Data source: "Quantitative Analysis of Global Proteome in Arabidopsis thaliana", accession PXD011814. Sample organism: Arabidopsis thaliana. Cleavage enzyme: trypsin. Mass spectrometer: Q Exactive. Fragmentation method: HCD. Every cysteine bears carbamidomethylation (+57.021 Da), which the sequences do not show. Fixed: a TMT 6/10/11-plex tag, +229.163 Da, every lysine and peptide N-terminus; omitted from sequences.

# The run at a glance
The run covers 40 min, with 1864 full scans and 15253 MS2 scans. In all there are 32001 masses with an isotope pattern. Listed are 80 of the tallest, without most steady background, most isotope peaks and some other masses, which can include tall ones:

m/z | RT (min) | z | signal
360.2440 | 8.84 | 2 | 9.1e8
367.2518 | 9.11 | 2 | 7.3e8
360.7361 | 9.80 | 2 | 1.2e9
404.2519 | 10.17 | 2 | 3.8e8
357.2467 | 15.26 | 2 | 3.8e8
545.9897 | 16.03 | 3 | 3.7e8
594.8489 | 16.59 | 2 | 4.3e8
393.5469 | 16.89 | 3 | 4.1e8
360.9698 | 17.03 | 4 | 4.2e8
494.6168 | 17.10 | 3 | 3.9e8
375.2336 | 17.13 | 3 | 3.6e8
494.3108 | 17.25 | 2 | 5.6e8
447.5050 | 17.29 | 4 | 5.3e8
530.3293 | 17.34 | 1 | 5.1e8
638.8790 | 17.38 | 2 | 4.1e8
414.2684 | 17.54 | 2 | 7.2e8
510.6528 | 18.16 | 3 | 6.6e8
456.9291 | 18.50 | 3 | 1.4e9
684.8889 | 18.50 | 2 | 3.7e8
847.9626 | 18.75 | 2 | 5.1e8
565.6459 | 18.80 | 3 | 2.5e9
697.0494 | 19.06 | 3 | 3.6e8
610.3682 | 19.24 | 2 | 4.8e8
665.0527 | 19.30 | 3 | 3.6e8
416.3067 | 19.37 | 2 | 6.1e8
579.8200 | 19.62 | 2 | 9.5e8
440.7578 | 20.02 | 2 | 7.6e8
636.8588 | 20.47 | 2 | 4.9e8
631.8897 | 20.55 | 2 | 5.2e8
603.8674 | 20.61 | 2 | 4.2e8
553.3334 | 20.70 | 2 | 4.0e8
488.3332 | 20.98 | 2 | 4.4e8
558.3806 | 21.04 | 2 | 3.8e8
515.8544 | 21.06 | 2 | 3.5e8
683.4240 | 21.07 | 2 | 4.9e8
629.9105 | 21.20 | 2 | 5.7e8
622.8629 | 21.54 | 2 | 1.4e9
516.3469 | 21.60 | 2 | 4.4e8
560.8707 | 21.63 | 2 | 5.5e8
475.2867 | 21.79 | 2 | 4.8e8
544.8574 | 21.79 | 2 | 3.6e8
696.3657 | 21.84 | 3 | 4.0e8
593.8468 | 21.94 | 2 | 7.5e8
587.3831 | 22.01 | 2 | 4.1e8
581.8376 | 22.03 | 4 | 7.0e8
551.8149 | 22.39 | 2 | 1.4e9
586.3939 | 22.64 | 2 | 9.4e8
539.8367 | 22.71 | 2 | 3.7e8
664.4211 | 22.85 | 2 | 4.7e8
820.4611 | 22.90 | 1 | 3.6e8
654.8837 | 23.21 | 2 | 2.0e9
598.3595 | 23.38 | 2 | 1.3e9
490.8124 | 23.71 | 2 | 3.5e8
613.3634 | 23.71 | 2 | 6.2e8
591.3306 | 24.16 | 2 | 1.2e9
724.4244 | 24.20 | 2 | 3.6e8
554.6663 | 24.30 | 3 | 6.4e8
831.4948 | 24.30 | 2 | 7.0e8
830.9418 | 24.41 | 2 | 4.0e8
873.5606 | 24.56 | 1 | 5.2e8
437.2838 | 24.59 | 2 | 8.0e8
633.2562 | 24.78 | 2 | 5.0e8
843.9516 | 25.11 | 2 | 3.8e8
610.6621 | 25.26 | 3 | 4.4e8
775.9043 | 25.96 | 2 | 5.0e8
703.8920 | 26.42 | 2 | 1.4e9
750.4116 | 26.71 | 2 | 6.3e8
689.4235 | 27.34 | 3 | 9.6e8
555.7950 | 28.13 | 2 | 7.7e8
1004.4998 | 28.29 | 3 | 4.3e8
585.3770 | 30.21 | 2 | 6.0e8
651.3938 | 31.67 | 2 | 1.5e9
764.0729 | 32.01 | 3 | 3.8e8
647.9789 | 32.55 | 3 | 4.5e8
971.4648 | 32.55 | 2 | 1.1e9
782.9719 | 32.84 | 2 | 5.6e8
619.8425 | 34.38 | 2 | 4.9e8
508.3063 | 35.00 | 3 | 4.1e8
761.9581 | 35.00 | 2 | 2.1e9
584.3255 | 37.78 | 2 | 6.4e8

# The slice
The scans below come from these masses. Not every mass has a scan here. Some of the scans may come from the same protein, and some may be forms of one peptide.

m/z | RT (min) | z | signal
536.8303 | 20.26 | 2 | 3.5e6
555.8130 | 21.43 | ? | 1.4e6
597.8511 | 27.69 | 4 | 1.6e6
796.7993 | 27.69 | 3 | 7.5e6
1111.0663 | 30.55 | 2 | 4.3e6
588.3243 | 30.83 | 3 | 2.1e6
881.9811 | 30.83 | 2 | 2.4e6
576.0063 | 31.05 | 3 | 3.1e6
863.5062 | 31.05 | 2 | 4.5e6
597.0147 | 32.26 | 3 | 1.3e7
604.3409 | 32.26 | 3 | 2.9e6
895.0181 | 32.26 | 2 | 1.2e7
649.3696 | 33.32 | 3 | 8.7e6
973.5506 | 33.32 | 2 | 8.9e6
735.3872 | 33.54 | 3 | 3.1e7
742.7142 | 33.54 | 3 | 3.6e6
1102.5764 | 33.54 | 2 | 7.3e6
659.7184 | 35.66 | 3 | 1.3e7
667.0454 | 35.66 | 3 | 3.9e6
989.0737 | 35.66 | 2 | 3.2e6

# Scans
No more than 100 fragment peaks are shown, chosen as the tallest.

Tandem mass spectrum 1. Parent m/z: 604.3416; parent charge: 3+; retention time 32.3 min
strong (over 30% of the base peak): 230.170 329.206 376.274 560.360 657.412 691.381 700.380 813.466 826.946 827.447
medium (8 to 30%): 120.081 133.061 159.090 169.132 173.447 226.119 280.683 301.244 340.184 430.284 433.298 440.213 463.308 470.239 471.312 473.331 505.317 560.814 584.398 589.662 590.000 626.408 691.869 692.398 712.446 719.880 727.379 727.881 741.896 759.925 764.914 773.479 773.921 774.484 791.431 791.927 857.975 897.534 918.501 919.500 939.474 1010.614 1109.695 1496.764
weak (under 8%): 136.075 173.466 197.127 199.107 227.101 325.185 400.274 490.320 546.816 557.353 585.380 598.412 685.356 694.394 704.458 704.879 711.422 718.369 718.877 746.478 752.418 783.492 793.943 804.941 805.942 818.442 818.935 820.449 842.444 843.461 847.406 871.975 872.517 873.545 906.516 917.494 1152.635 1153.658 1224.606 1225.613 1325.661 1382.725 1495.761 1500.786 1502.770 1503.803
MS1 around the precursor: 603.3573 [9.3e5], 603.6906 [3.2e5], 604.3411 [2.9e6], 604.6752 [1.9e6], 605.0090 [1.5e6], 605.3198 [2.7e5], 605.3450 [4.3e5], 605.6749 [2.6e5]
Labelled peaks:
* 376.274 = y1 +K
* 505.317 = y2 +E
* 939.474 = y5 +PE[+21.9819]W
* 470.239 = y5(2+)
* 691.381 = y9(2+)
* 741.896 = y10(2+) +T
* 430.284 = b2 +VT
* 626.408 = b4 +PV
* 773.479 = b5 +F
* 301.244 = a1
* 598.412 = a4
* 120.081 = immonium F
* 159.090 = immonium W
* 230.170 = tag ion
Proposed peptide: VTPVFVPEWEK plus a sodium ion in place of a proton (+21.982 Da), site not determined, 90%
Protein: hypothetical protein (AT9943_LOCUS16979, A0A7G2F1J5)

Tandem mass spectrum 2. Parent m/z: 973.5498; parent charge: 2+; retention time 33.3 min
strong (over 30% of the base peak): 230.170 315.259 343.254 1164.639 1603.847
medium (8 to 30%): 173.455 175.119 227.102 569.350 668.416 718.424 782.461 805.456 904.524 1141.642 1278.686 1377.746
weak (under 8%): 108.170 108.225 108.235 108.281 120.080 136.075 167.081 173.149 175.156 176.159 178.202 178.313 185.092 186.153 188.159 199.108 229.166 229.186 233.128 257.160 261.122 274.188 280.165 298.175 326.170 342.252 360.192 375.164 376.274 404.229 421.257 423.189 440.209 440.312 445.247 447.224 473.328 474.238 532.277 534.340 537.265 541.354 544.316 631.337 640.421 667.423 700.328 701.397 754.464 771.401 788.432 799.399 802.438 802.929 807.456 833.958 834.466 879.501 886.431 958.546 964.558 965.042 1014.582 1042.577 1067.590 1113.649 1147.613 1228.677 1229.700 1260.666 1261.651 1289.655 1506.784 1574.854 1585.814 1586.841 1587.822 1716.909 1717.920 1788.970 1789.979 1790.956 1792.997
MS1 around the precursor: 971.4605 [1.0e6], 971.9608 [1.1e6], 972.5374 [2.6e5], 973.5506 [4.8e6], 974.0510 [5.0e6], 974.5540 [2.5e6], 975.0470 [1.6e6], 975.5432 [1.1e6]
Labelled peaks:
* 175.119 = y1 +R
* 274.188 = y2 +V
* 421.257 = y3 +F
* 534.340 = y4 +L
* 718.424 = y6 +PS
* 805.456 = y7 +S
* 904.524 = y8 +V
* 1067.590 = y9 +Y
* 1164.639 = y10 +P
* 1278.686 = y11 +N
* 1377.746 = y12 +V
* 1506.784 = y13 +E
* 1603.847 = y14 +P
* 343.254 = b1 +L
* 440.312 = b2 +P
* 569.350 = b3 +E
* 668.416 = b4 +V
* 782.461 = b5 +N
* 1042.577 = b7 +PY
* 1141.642 = b8 +V
* 1228.677 = b9 +S
* 257.160 = y2-17
* 404.229 = y3-17
* 701.397 = y6-17
* 788.432 = y7-17
* 1147.613 = y10-17
* 1260.666 = y11-18
* 1261.651 = y11-17
* 631.337 = y11-17(2+)
* 315.259 = a1
* 541.354 = a3
* 640.421 = a4
* 754.464 = a5
* 1014.582 = a7
* 1113.649 = a8
* 965.042 = precursor-17(2+)
* 167.081 = int. SP-18
* 185.092 = int. SP
* 199.108 = int. PE-28
* 227.102 = int. PE
* 233.128 = int. PY-28
* 261.122 = int. PY
* 280.165 = int. PSL-18
* 298.175 = int. PSL
* 326.170 = int. PEV
* 360.192 = int. PYV
* 375.164 = int. NPY
* 445.247 = int. PSLF
* 447.224 = int. PYVS
* 537.265 = int. PEVNP
* 544.316 = int. PSLFV
* 700.328 = int. PEVNPY
* 120.080 = immonium F
* 136.075 = immonium Y
* 230.170 = tag ion
Proposed peptide: LPEVNPYVSPSLFVR, 99%
Protein: Red chlorophyll catabolite reductase, chloroplastic (RCCR, Q8LDU4)

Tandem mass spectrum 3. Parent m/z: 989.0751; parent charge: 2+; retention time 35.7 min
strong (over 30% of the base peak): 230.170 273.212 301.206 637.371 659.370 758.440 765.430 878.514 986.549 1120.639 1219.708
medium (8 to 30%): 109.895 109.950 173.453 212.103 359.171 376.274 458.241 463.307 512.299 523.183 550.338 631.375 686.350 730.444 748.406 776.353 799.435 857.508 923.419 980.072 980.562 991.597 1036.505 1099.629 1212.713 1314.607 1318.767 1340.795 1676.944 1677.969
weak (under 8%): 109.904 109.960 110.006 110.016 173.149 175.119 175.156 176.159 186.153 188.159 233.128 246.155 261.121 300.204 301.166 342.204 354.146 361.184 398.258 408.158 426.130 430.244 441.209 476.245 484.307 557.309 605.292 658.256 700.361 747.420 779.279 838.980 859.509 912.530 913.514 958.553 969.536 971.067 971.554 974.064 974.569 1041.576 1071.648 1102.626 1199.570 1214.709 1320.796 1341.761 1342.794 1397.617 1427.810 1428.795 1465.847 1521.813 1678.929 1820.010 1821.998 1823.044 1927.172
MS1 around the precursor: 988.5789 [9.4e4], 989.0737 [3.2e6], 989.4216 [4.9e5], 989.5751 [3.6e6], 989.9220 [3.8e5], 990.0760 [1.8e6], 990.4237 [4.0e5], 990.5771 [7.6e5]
Labelled peaks:
* 376.274 = y1 +K
* 463.307 = y2 +S
* 550.338 = y3 +S
* 637.371 = y4 +S
* 765.430 = y5 +Q
* 878.514 = y6 +I
* 991.597 = y7 +L
* 1120.639 = y8 +E
* 1219.708 = y9 +V
* 1318.767 = y10 +V
* 1465.847 = y11 +F
* 1676.944 = y13 +PN
* 838.980 = y13(2+)
* 301.206 = b1 +A
* 398.258 = b2 +P
* 512.299 = b3 +N
* 659.370 = b4 +F
* 758.440 = b5 +V
* 857.508 = b6 +V
* 986.549 = b7 +E
* 1099.629 = b8 +L
* 1212.713 = b9 +I
* 1427.810 = b11 +QS
* 747.420 = y5-18
* 748.406 = y5-17
* 974.569 = y7-17
* 1102.626 = y8-18
* 273.212 = a1
* 484.307 = a3
* 631.375 = a4
* 730.444 = a5
* 958.553 = a7
* 980.072 = precursor-18(2+)
* 980.562 = precursor-17(2+)
* 212.103 = int. PN
* 342.204 = int. VEL
* 359.171 = int. PNF
* 361.184 = int. NFV
* 458.241 = int. PNFV
* 557.309 = int. PNFVV
* 686.350 = int. PNFVVE
* 230.170 = tag ion
Proposed peptide: APNFVVELIQSSSK, 99%
Protein: Red chlorophyll catabolite reductase, chloroplastic (RCCR, Q8LDU4)

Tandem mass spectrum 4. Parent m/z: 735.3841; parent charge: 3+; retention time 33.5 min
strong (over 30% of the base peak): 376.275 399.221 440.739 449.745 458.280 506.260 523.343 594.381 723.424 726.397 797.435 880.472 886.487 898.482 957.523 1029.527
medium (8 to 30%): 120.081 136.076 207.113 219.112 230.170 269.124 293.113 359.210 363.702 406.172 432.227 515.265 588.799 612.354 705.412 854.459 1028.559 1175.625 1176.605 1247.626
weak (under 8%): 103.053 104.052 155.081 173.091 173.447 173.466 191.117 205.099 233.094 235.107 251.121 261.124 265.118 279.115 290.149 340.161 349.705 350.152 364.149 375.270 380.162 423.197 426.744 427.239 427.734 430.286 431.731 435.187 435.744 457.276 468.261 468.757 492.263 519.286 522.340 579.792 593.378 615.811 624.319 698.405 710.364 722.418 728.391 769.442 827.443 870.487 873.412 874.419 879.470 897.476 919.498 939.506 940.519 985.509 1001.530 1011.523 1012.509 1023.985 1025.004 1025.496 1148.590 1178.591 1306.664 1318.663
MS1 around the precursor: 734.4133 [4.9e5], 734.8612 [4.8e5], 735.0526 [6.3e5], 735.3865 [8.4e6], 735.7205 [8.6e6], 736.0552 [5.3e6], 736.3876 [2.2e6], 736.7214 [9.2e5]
Labelled peaks:
* 376.275 = y1 +K
* 523.343 = y2 +F
* 594.381 = y3 +A
* 723.424 = y4 +E
* 886.487 = y5 +Y
* 957.523 = y6 +A
* 1028.559 = y7 +A
* 1175.625 = y8 +F
* 1306.664 = y9 +M
* 359.210 = b1 +E
* 458.280 = b2 +V
* 612.354 = b4 +PG
* 726.397 = b5 +N
* 797.435 = b6 +A
* 898.482 = b7 +T
* 1029.527 = b8 +M
* 1247.626 = b10 +FA
* 1318.663 = b11 +A
* 705.412 = y4-18
* 939.506 = y6-18
* 880.472 = b7-18
* 430.286 = a2
* 698.405 = a5
* 769.442 = a6
* 870.487 = a7
* 1001.530 = a8
* 155.081 = int. PG
* 173.091 = int. AT
* 191.117 = int. FA-28
* 205.099 = int. TM-28
* 207.113 = int. AY-28
* 219.112 = int. FA
* 233.094 = int. TM
* 235.107 = int. AY
* 251.121 = int. MF-28
* 265.118 = int. YE-28
* 269.124 = int. PGN
* 279.115 = int. MF
* 290.149 = int. FAA
* 293.113 = int. YE
* 340.161 = int. PGNA
* 350.152 = int. MFA
* 364.149 = int. AYE
* 380.162 = int. TMF
* 435.187 = int. AAYE
* 104.052 = immonium M
* 120.081 = immonium F
* 136.076 = immonium Y
* 230.170 = tag ion
Proposed peptide: EVPGNATMFAAYEAFK, 99%
Protein: Mitochondrial carnitine/acylcarnitine carrier-like protein (BOU, Q93XM7)

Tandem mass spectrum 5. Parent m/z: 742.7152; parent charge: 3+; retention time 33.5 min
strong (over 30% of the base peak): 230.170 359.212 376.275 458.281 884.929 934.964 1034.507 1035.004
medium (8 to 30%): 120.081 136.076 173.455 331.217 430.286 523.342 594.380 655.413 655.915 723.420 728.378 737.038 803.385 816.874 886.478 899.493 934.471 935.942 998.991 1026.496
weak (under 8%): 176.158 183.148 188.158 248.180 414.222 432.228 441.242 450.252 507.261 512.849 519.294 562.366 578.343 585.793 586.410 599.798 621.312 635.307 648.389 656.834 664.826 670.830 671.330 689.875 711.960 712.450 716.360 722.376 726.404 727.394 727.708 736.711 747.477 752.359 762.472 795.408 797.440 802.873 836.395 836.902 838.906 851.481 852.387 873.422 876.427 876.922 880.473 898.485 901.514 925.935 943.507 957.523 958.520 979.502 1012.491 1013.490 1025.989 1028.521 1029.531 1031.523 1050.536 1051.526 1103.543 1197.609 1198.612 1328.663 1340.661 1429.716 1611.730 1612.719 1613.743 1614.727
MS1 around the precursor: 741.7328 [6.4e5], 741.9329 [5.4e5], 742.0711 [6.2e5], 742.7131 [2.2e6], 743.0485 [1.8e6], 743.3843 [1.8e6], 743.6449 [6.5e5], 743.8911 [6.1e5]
Labelled peaks: nothing assigned
Proposed peptide: no reliable match

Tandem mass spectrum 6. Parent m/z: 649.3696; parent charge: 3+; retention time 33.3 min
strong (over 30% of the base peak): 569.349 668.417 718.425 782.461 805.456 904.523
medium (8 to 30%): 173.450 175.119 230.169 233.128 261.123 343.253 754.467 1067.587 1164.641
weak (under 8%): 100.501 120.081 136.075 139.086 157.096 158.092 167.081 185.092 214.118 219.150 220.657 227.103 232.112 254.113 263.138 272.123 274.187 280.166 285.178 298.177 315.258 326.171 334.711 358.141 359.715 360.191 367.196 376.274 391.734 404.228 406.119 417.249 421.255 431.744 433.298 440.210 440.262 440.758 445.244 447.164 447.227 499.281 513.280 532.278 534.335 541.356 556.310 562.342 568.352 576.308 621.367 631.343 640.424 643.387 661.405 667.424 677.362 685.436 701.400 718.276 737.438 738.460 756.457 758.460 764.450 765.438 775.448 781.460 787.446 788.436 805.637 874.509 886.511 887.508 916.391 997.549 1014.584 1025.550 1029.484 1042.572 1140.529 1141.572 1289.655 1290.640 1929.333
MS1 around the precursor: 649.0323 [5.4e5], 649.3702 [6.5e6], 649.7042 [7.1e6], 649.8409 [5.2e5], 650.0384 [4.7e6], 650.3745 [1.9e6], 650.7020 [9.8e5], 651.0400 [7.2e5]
The same neutral mass as scan 2, at another charge and at about the same time. Recurring here: scan 2's y2, y3, y4, y6, y7, y8, y9 and y10.
Labelled peaks:
* 175.119 = y1 +R
* 274.187 = y2 +V
* 421.255 = y3 +F
* 534.335 = y4 +L
* 621.367 = y5 +S
* 718.425 = y6 +P
* 359.715 = y6(2+)
* 805.456 = y7 +S
* 904.523 = y8 +V
* 1067.587 = y9 +Y
* 1164.641 = y10 +P
* 343.253 = b1 +L
* 569.349 = b3 +PE
* 668.417 = b4 +V
* 782.461 = b5 +N
* 1042.572 = b7 +PY
* 158.092 = y1-17
* 404.228 = y3-17
* 701.400 = y6-17
* 787.446 = y7-18
* 788.436 = y7-17
* 886.511 = y8-18
* 764.450 = b5-18
* 765.438 = b5-17
* 1025.550 = b7-17
* 315.258 = a1
* 541.356 = a3
* 640.424 = a4
* 754.467 = a5
* 1014.584 = a7
* 157.096 = int. SP-28
* 167.081 = int. SP-18
* 185.092 = int. SP
* 214.118 = int. VN
* 227.103 = int. PE
* 233.128 = int. PY-28
* 254.113 = int. SPS-18
* 261.123 = int. PY
* 263.138 = int. YV
* 272.123 = int. SPS
* 280.166 = int. PSL-18
* 298.177 = int. PSL
* 326.171 = int. PEV
* 360.191 = int. PYV
* 440.210 = int. PEVN
* 445.244 = int. PSLF
* 447.227 = int. PYVS
* 120.081 = immonium F
* 136.075 = immonium Y
* 230.169 = tag ion
* 887.508 = y8-18 iso1
Proposed peptide: LPEVNPYVSPSLFVR, 99%
Protein: Red chlorophyll catabolite reductase, chloroplastic (RCCR, Q8LDU4)

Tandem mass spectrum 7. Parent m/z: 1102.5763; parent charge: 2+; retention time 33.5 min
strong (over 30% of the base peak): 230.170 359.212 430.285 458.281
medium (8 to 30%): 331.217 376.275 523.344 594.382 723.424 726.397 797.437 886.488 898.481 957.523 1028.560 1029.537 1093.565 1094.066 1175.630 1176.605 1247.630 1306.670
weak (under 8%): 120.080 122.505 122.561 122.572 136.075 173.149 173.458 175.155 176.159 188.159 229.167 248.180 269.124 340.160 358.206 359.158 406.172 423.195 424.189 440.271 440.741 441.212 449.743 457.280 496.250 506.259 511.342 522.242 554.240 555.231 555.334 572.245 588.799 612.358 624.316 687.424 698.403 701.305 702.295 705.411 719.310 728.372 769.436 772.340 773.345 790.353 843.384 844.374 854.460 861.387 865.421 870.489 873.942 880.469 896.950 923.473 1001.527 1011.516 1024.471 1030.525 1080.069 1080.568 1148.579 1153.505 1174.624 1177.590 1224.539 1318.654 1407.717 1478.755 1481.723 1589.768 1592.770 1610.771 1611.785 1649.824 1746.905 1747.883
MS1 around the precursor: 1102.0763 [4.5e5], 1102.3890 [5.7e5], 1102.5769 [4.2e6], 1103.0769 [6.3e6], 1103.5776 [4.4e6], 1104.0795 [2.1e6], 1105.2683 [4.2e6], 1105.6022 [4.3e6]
The same neutral mass as scan 4, at another charge and at about the same time. The peaks in common include that scan's y2, y3, y4, y5, y6, y7, y8 and y9.
Labelled peaks:
* 376.275 = y1 +K
* 523.344 = y2 +F
* 594.382 = y3 +A
* 723.424 = y4 +E
* 886.488 = y5 +Y
* 957.523 = y6 +A
* 1028.560 = y7 +A
* 1175.630 = y8 +F
* 1306.670 = y9 +M
* 1407.717 = y10 +T
* 1478.755 = y11 +A
* 1649.824 = y13 +GN
* 873.942 = y14(2+) +P
* 923.473 = y15(2+) +V
* 359.212 = b1 +E
* 458.281 = b2 +V
* 555.334 = b3 +P
* 612.358 = b4 +G
* 726.397 = b5 +N
* 797.437 = b6 +A
* 898.481 = b7 +T
* 1247.630 = b10 +MFA
* 1318.654 = b11 +A
* 1481.723 = b12 +Y
* 1610.771 = b13 +E
* 705.411 = y4-18
* 865.421 = y14-17(2+)
* 440.271 = b2-18
* 880.469 = b7-18
* 1011.516 = b8-18
* 331.217 = a1
* 430.285 = a2
* 698.403 = a5
* 769.436 = a6
* 870.489 = a7
* 1093.565 = precursor-18(2+)
* 1094.066 = precursor-17(2+)
* 269.124 = int. PGN
* 340.160 = int. PGNA
* 441.212 = int. PGNAT
* 572.245 = int. PGNATM
* 120.080 = immonium F
* 136.075 = immonium Y
* 230.170 = tag ion
* 1611.785 = b13 iso1
Proposed peptide: EVPGNATMFAAYEAFK, 99%
Protein: Mitochondrial carnitine/acylcarnitine carrier-like protein (BOU, Q93XM7)

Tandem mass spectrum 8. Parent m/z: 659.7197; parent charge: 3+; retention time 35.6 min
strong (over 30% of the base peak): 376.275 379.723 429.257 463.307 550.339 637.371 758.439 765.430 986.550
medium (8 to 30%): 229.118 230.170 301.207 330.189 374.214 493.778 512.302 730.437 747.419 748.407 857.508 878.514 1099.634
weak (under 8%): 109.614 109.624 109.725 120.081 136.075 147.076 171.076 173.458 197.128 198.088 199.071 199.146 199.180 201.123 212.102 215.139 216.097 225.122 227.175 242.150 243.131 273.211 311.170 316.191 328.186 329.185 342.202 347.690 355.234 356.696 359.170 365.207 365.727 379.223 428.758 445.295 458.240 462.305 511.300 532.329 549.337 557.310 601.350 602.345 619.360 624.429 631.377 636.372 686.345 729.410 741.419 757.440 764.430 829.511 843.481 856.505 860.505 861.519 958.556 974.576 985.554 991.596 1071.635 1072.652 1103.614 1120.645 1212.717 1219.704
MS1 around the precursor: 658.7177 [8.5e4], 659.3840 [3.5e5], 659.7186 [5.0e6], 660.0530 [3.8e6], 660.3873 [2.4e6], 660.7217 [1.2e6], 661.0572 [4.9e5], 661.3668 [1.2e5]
The same neutral mass as scan 3, in a different charge state and at about the same time. Recurring here: scan 3's y2, y3, y4, y5, y6, y7, y8 and y9.
Labelled peaks:
* 376.275 = y1 +K
* 463.307 = y2 +S
* 550.339 = y3 +S
* 637.371 = y4 +S
* 765.430 = y5 +Q
* 878.514 = y6 +I
* 991.596 = y7 +L
* 1120.645 = y8 +E
* 1219.704 = y9 +V
* 301.207 = b1 +A
* 512.302 = b3 +PN
* 758.439 = b5 +FV
* 857.508 = b6 +V
* 986.550 = b7 +E
* 1099.634 = b8 +L
* 1212.717 = b9 +I
* 445.295 = y2-18
* 532.329 = y3-18
* 619.360 = y4-18
* 747.419 = y5-18
* 748.407 = y5-17
* 374.214 = y5-18(2+)
* 860.505 = y6-18
* 974.576 = y7-17
* 1103.614 = y8-17
* 601.350 = y9-18(2+)
* 741.419 = b5-17
* 273.211 = a1
* 829.511 = a6
* 958.556 = a7
* 1071.635 = a8
* 198.088 = int. QS-18
* 199.146 = int. VV
* 199.180 = int. LI-28
* 201.123 = int. VE-28
* 212.102 = int. PN
* 216.097 = int. QS
* 227.175 = int. LI
* 229.118 = int. VE
* 242.150 = int. IQ
* 328.186 = int. VVE
* 342.202 = int. VEL
* 355.234 = int. LIQ
* 359.170 = int. PNF
* 458.240 = int. PNFV
* 557.310 = int. PNFVV
* 686.345 = int. PNFVVE
* 120.081 = immonium F
* 230.170 = tag ion
Proposed peptide: APNFVVELIQSSSK, 99%
Protein: Red chlorophyll catabolite reductase, chloroplastic (RCCR, Q8LDU4)

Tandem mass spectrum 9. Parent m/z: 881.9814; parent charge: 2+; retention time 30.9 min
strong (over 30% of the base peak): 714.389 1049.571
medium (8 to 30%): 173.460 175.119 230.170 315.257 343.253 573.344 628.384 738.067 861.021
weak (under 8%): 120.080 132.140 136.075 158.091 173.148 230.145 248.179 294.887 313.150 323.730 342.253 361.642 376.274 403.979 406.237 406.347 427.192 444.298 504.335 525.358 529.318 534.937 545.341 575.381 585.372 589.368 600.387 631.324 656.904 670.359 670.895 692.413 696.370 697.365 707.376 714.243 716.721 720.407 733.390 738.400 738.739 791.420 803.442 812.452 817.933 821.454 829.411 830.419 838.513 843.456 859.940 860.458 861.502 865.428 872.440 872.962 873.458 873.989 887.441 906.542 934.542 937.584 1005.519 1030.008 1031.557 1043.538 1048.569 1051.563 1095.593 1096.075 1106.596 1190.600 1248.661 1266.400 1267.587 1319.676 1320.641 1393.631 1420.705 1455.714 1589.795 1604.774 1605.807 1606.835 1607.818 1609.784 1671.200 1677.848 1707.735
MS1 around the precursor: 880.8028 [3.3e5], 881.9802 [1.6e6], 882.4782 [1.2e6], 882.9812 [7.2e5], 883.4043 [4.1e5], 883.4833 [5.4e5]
Labelled peaks:
* 175.119 = y1 +R
* 714.389 = y6
* 829.411 = y7 +D
* 1043.538 = y9 +TL
* 1190.600 = y10 +F
* 1319.676 = y11 +E
* 1420.705 = y12 +T
* 343.253 = b1 +L
* 444.298 = b2 +T
* 573.344 = b3 +E
* 720.407 = b4 +F
* 821.454 = b5 +T
* 934.542 = b6 +L
* 1049.571 = b7 +D
* 158.091 = y1-17
* 696.370 = y6-18
* 697.365 = y6-17
* 803.442 = b5-18
* 1031.557 = b7-18
* 315.257 = a1
* 545.341 = a3
* 692.413 = a4
* 906.542 = a6
* 872.962 = precursor-18(2+)
* 873.458 = precursor-17(2+)
* 313.150 = int. PTN
* 427.192 = int. PTNN
* 120.080 = immonium F
* 230.170 = tag ion
Proposed peptide: LTEFTLDPTNNLR, 99%
Protein: NDR1/HIN1-like protein 3 (NHL3, Q9FNH6)

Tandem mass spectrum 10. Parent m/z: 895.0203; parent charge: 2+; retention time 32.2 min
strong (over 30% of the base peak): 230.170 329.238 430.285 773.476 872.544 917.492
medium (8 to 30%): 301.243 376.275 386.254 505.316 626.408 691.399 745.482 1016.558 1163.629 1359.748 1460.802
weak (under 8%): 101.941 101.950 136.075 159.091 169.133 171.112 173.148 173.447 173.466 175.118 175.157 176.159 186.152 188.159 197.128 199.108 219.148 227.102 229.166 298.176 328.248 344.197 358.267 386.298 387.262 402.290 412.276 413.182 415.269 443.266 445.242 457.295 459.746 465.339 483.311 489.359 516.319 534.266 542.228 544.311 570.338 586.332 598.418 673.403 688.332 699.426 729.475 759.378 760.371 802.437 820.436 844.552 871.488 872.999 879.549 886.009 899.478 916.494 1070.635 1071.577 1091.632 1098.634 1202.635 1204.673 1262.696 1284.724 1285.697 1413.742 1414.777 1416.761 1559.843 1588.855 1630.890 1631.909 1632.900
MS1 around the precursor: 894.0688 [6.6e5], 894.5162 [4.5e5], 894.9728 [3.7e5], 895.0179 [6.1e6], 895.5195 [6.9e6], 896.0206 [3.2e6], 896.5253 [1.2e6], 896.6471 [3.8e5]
Relative to scan 1, this peptide measures about 21.98 Da lighter. Recurring here: that scan's b2, b4, b5, y1 and y2. Shifted by that mass: scan 1's y5 to 917.492.
Labelled peaks:
* 376.275 = y1 +K
* 505.316 = y2 +E
* 691.399 = y3 +W
* 820.436 = y4 +E
* 917.492 = y5 +P
* 1016.558 = y6 +V
* 1163.629 = y7 +F
* 1262.696 = y8 +V
* 1359.748 = y9 +P
* 1460.802 = y10 +T
* 329.238 = b1 +V
* 430.285 = b2 +T
* 626.408 = b4 +PV
* 773.476 = b5 +F
* 872.544 = b6 +V
* 1098.634 = b8 +PE
* 1284.724 = b9 +W
* 1413.742 = b10 +E
* 358.267 = y1-18
* 802.437 = y4-18
* 899.478 = y5-18
* 412.276 = b2-18
* 301.243 = a1
* 402.290 = a2
* 745.482 = a5
* 844.552 = a6
* 886.009 = precursor-18(2+)
* 169.133 = int. PV-28
* 171.112 = int. TP-28
* 197.128 = int. PV
* 199.108 = int. TP
* 227.102 = int. PE
* 298.176 = int. TPV
* 344.197 = int. PVF
* 413.182 = int. PEW
* 443.266 = int. PVFV
* 445.242 = int. TPVF
* 159.091 = immonium W
* 230.170 = tag ion
Proposed peptide: VTPVFVPEWEK, 99%
Protein: hypothetical protein (AT9943_LOCUS16979, A0A7G2F1J5)

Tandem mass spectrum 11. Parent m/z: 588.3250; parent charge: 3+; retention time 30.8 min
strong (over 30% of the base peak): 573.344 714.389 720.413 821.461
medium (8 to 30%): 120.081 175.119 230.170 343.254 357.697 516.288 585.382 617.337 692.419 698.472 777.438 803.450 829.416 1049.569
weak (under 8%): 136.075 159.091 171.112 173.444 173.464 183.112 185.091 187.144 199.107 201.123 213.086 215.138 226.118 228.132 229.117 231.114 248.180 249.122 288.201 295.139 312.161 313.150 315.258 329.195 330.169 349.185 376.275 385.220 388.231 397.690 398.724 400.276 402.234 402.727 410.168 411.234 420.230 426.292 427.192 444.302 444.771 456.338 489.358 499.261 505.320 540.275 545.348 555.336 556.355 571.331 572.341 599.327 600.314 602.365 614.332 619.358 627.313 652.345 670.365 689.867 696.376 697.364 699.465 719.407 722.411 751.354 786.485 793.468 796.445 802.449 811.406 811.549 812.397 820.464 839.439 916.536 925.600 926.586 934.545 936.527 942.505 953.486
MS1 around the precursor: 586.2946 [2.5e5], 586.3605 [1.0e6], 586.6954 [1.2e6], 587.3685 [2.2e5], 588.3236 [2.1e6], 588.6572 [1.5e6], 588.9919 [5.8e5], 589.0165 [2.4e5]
Same neutral mass as scan 9, in a different charge state and at about the same time. Shared peaks include that scan's b3, b4, b5, b6, b7, y1, y6 and y7.
Labelled peaks:
* 175.119 = y1 +R
* 288.201 = y2 +L
* 516.288 = y4 +NN
* 617.337 = y5 +T
* 714.389 = y6 +P
* 357.697 = y6(2+)
* 829.416 = y7 +D
* 942.505 = y8 +L
* 343.254 = b1 +L
* 444.302 = b2 +T
* 573.344 = b3 +E
* 720.413 = b4 +F
* 821.461 = b5 +T
* 934.545 = b6 +L
* 1049.569 = b7 +D
* 385.220 = y3-17
* 499.261 = y4-17
* 599.327 = y5-18
* 600.314 = y5-17
* 696.376 = y6-18
* 697.364 = y6-17
* 349.185 = y6-17(2+)
* 811.406 = y7-18
* 812.397 = y7-17
* 426.292 = b2-18
* 555.336 = b3-18
* 803.450 = b5-18
* 916.536 = b6-18
* 315.258 = a1
* 545.348 = a3
* 692.419 = a4
* 793.468 = a5
* 171.112 = int. PT-28
* 185.091 = int. DP-28
* 187.144 = int. TL-28
* 199.107 = int. PT
* 201.123 = int. LD-28
* 213.086 = int. DP
* 215.138 = int. TL
* 228.132 = int. NL
* 229.117 = int. LD
* 231.114 = int. FT-18
* 249.122 = int. FT
* 295.139 = int. PTN-18
* 313.150 = int. PTN
* 427.192 = int. PTNN
* 540.275 = int. PTNNL
* 120.081 = immonium F
* 230.170 = tag ion
Proposed peptide: LTEFTLDPTNNLR, 99%
Protein: NDR1/HIN1-like protein 3 (NHL3, Q9FNH6)

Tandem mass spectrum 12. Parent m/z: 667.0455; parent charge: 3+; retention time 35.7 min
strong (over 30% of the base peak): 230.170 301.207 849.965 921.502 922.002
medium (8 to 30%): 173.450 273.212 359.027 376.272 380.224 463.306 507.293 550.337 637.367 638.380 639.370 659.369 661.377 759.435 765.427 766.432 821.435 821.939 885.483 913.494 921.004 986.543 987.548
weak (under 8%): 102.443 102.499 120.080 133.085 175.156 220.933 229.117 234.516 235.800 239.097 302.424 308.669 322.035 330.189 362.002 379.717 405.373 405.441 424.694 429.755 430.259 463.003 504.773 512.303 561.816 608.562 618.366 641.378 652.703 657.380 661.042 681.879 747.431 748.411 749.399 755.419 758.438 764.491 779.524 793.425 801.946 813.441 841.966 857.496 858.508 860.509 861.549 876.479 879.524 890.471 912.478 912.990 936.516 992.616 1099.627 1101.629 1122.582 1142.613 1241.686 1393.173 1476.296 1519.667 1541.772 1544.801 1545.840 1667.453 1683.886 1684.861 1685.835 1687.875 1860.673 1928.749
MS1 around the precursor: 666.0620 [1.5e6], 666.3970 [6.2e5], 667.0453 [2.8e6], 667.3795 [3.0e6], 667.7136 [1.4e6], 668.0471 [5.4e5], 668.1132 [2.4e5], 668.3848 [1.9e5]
Labelled peaks: nothing assigned
Proposed peptide: no confident match

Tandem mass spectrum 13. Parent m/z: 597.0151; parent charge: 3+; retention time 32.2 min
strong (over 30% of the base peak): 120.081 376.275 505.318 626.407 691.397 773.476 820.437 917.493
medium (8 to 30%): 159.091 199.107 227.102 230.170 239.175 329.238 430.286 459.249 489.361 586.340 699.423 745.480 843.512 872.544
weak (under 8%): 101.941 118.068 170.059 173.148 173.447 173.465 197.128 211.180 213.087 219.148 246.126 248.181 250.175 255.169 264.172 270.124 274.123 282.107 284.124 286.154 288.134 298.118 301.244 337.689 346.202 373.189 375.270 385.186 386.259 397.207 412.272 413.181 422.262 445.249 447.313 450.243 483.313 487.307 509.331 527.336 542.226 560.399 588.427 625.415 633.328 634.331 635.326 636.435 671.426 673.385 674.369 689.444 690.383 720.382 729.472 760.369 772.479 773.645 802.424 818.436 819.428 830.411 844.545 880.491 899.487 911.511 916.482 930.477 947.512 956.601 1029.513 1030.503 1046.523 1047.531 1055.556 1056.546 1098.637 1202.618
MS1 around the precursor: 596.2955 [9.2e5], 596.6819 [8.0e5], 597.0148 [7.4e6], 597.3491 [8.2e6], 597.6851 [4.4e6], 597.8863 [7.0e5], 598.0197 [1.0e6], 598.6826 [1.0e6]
Same neutral mass as scan 10, in a different charge state and at about the same time. Shared peaks include scan 10's b5, b6, b8, y1, y2, y3, y4 and y5.
Labelled peaks:
* 376.275 = y1 +K
* 505.318 = y2 +E
* 691.397 = y3 +W
* 346.202 = y3(2+)
* 820.437 = y4 +E
* 917.493 = y5 +P
* 459.249 = y5(2+)
* 329.238 = b1 +V
* 430.286 = b2 +T
* 527.336 = b3 +P
* 626.407 = b4 +V
* 773.476 = b5 +F
* 872.544 = b6 +V
* 1098.637 = b8 +PE
* 487.307 = y2-18
* 673.385 = y3-18
* 674.369 = y3-17
* 337.689 = y3-17(2+)
* 802.424 = y4-18
* 899.487 = y5-18
* 450.243 = y5-18(2+)
* 412.272 = b2-18
* 509.331 = b3-18
* 301.244 = a1
* 745.480 = a5
* 844.545 = a6
* 197.128 = int. PV
* 199.107 = int. TP
* 227.102 = int. PE
* 413.181 = int. PEW
* 542.226 = int. PEWE
* 120.081 = immonium F
* 159.091 = immonium W
* 230.170 = tag ion
Proposed peptide: VTPVFVPEWEK, 99%
Protein: hypothetical protein (AT9943_LOCUS16979, A0A7G2F1J5)

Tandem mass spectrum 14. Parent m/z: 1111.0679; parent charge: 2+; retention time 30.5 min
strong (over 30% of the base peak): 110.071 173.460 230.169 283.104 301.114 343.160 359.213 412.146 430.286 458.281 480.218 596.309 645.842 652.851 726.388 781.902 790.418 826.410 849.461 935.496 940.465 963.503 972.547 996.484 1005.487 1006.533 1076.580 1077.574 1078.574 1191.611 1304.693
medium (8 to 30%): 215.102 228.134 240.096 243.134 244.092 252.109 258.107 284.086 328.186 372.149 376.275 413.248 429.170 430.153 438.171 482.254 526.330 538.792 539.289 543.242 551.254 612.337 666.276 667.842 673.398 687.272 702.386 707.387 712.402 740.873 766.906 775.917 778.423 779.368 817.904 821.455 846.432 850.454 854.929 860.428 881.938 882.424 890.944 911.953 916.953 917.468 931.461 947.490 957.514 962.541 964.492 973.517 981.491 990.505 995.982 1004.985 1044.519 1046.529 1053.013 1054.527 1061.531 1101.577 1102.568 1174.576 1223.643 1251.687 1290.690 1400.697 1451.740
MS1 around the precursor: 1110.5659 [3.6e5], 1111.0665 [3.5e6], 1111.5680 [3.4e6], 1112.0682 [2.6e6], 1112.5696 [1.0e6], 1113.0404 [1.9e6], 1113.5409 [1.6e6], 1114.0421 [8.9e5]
Labelled peaks: nothing assigned
Proposed peptide: unassigned

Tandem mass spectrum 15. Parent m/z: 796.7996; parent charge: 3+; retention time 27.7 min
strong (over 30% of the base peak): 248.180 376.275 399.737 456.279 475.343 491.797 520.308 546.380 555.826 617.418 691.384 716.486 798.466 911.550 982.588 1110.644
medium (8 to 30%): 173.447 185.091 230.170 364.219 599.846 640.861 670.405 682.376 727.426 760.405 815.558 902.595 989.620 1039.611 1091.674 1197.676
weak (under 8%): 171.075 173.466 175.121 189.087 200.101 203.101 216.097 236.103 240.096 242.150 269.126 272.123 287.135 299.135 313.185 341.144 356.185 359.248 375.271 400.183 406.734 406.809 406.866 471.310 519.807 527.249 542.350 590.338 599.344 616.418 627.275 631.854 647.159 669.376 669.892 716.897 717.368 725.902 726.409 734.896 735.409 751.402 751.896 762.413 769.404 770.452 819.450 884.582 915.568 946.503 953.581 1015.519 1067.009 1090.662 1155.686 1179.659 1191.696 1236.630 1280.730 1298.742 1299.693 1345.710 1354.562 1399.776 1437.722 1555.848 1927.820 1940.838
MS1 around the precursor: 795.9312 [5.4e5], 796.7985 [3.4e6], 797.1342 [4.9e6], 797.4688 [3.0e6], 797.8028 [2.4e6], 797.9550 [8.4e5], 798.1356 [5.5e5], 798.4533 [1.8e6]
Labelled peaks:
* 376.275 = y1 +K
* 475.343 = y2 +V
* 546.380 = y3 +A
* 617.418 = y4 +A
* 716.486 = y5 +V
* 815.558 = y6 +V
* 902.595 = y7 +S
* 989.620 = y8 +S
* 1090.662 = y9 +T
* 471.310 = b2 +LQ
* 542.350 = b3 +A
* 670.405 = b4 +Q
* 727.426 = b5 +G
* 798.466 = b6 +A
* 911.550 = b7 +L
* 982.588 = b8 +A
* 1039.611 = b9 +G
* 1110.644 = b10 +A
* 1197.676 = b11 +S
* 1298.742 = b12 +T
* 1399.776 = b13 +T
* 359.248 = y1-17
* 884.582 = y7-18
* 1179.659 = b11-18
* 1280.730 = b12-18
* 171.075 = int. ST-18
* 185.091 = int. TT-18
* 189.087 = int. ST
* 200.101 = int. QA
* 203.101 = int. TT
* 216.097 = int. GAS
* 242.150 = int. GAL
* 287.135 = int. AGAS
* 313.185 = int. GALA
* 230.170 = tag ion
* 1091.674 = y9 iso1
Proposed peptide: LQAQGALAGASTTSSVVAAVK, 99%
Protein: Mitochondrial carnitine/acylcarnitine carrier-like protein (BOU, Q93XM7)

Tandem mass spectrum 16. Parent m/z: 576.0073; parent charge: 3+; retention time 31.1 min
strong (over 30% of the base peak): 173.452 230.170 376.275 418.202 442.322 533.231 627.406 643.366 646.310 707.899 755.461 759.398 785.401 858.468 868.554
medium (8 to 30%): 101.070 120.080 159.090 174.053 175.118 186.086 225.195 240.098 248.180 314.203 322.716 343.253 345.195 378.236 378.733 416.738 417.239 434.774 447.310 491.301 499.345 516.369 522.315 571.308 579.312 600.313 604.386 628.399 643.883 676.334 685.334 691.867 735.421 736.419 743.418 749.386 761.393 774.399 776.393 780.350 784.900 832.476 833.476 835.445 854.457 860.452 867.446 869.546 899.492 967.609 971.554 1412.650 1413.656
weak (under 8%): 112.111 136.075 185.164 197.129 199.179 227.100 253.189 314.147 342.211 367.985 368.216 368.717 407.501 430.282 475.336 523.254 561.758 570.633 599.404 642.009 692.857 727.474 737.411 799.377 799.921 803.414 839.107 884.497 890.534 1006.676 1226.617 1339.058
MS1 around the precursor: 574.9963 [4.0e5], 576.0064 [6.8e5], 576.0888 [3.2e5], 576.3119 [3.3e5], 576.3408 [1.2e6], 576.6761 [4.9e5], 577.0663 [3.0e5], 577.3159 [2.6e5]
Labelled peaks:
* 175.118 = y1 +R
* 418.202 = y4 +GGE
* 533.231 = y5 +D
* 646.310 = y6 +L
* 759.398 = y7 +L
* 858.468 = y8 +V
* 971.554 = y9 +L
* 343.253 = b1 +L
* 442.322 = b2 +V
* 499.345 = b3 +G
* 627.406 = b4 +Q
* 755.461 = b5 +Q
* 868.554 = b6 +L
* 967.609 = b7 +V
* 599.404 = a4
* 314.147 = int. GQQ
* 101.070 = immonium Q
* 230.170 = tag ion
Proposed peptide: LVGQQLVLLDGGER, 99%
Protein: NDR1/HIN1-like protein 3 (NHL3, Q9FNH6)

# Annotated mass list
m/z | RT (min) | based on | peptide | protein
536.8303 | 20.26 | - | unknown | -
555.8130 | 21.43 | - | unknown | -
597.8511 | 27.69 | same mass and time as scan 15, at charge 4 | LQAQGALAGASTTSSVVAAVK | BOU
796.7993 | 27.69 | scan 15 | LQAQGALAGASTTSSVVAAVK | BOU
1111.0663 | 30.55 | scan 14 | unknown | -
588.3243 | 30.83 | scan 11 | LTEFTLDPTNNLR | NHL3
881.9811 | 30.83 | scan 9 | LTEFTLDPTNNLR | NHL3
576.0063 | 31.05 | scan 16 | LVGQQLVLLDGGER | NHL3
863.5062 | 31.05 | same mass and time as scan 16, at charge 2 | LVGQQLVLLDGGER | NHL3
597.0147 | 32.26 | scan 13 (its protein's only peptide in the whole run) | VTPVFVPEWEK | hypothetical protein (A0A7G2F1J5) (rests on one peptide)
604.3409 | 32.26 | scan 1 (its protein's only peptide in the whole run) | VTPVFVPEWEK with a sodium ion in place of a proton (+21.982 Da); the site is not settled | hypothetical protein (A0A7G2F1J5) (rests on one peptide)
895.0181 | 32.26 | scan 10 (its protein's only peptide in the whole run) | VTPVFVPEWEK | hypothetical protein (A0A7G2F1J5) (rests on one peptide)
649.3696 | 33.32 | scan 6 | LPEVNPYVSPSLFVR | RCCR
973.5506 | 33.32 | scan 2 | LPEVNPYVSPSLFVR | RCCR
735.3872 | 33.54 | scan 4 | EVPGNATMFAAYEAFK | BOU
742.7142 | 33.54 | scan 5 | unknown | -
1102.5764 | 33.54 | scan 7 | EVPGNATMFAAYEAFK | BOU
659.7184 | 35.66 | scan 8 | APNFVVELIQSSSK | RCCR
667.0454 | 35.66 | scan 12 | unknown | -
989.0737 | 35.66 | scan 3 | APNFVVELIQSSSK | RCCR

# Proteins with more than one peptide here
- Scans 2, 3, 6 and 8: 2 peptides of Red chlorophyll catabolite reductase, chloroplastic (RCCR, Q8LDU4). These scans cover residues 148-161 and 201-215 of its 319 residues.
- Scans 4, 7 and 15: 2 peptides of Mitochondrial carnitine/acylcarnitine carrier-like protein (BOU, Q93XM7). These scans cover residues 132-152 and 184-199 of its 300 residues.
- Scans 9, 11 and 16: 2 peptides of NDR1/HIN1-like protein 3 (NHL3, Q9FNH6). These scans cover residues 84-96 and 153-166 of its 231 residues.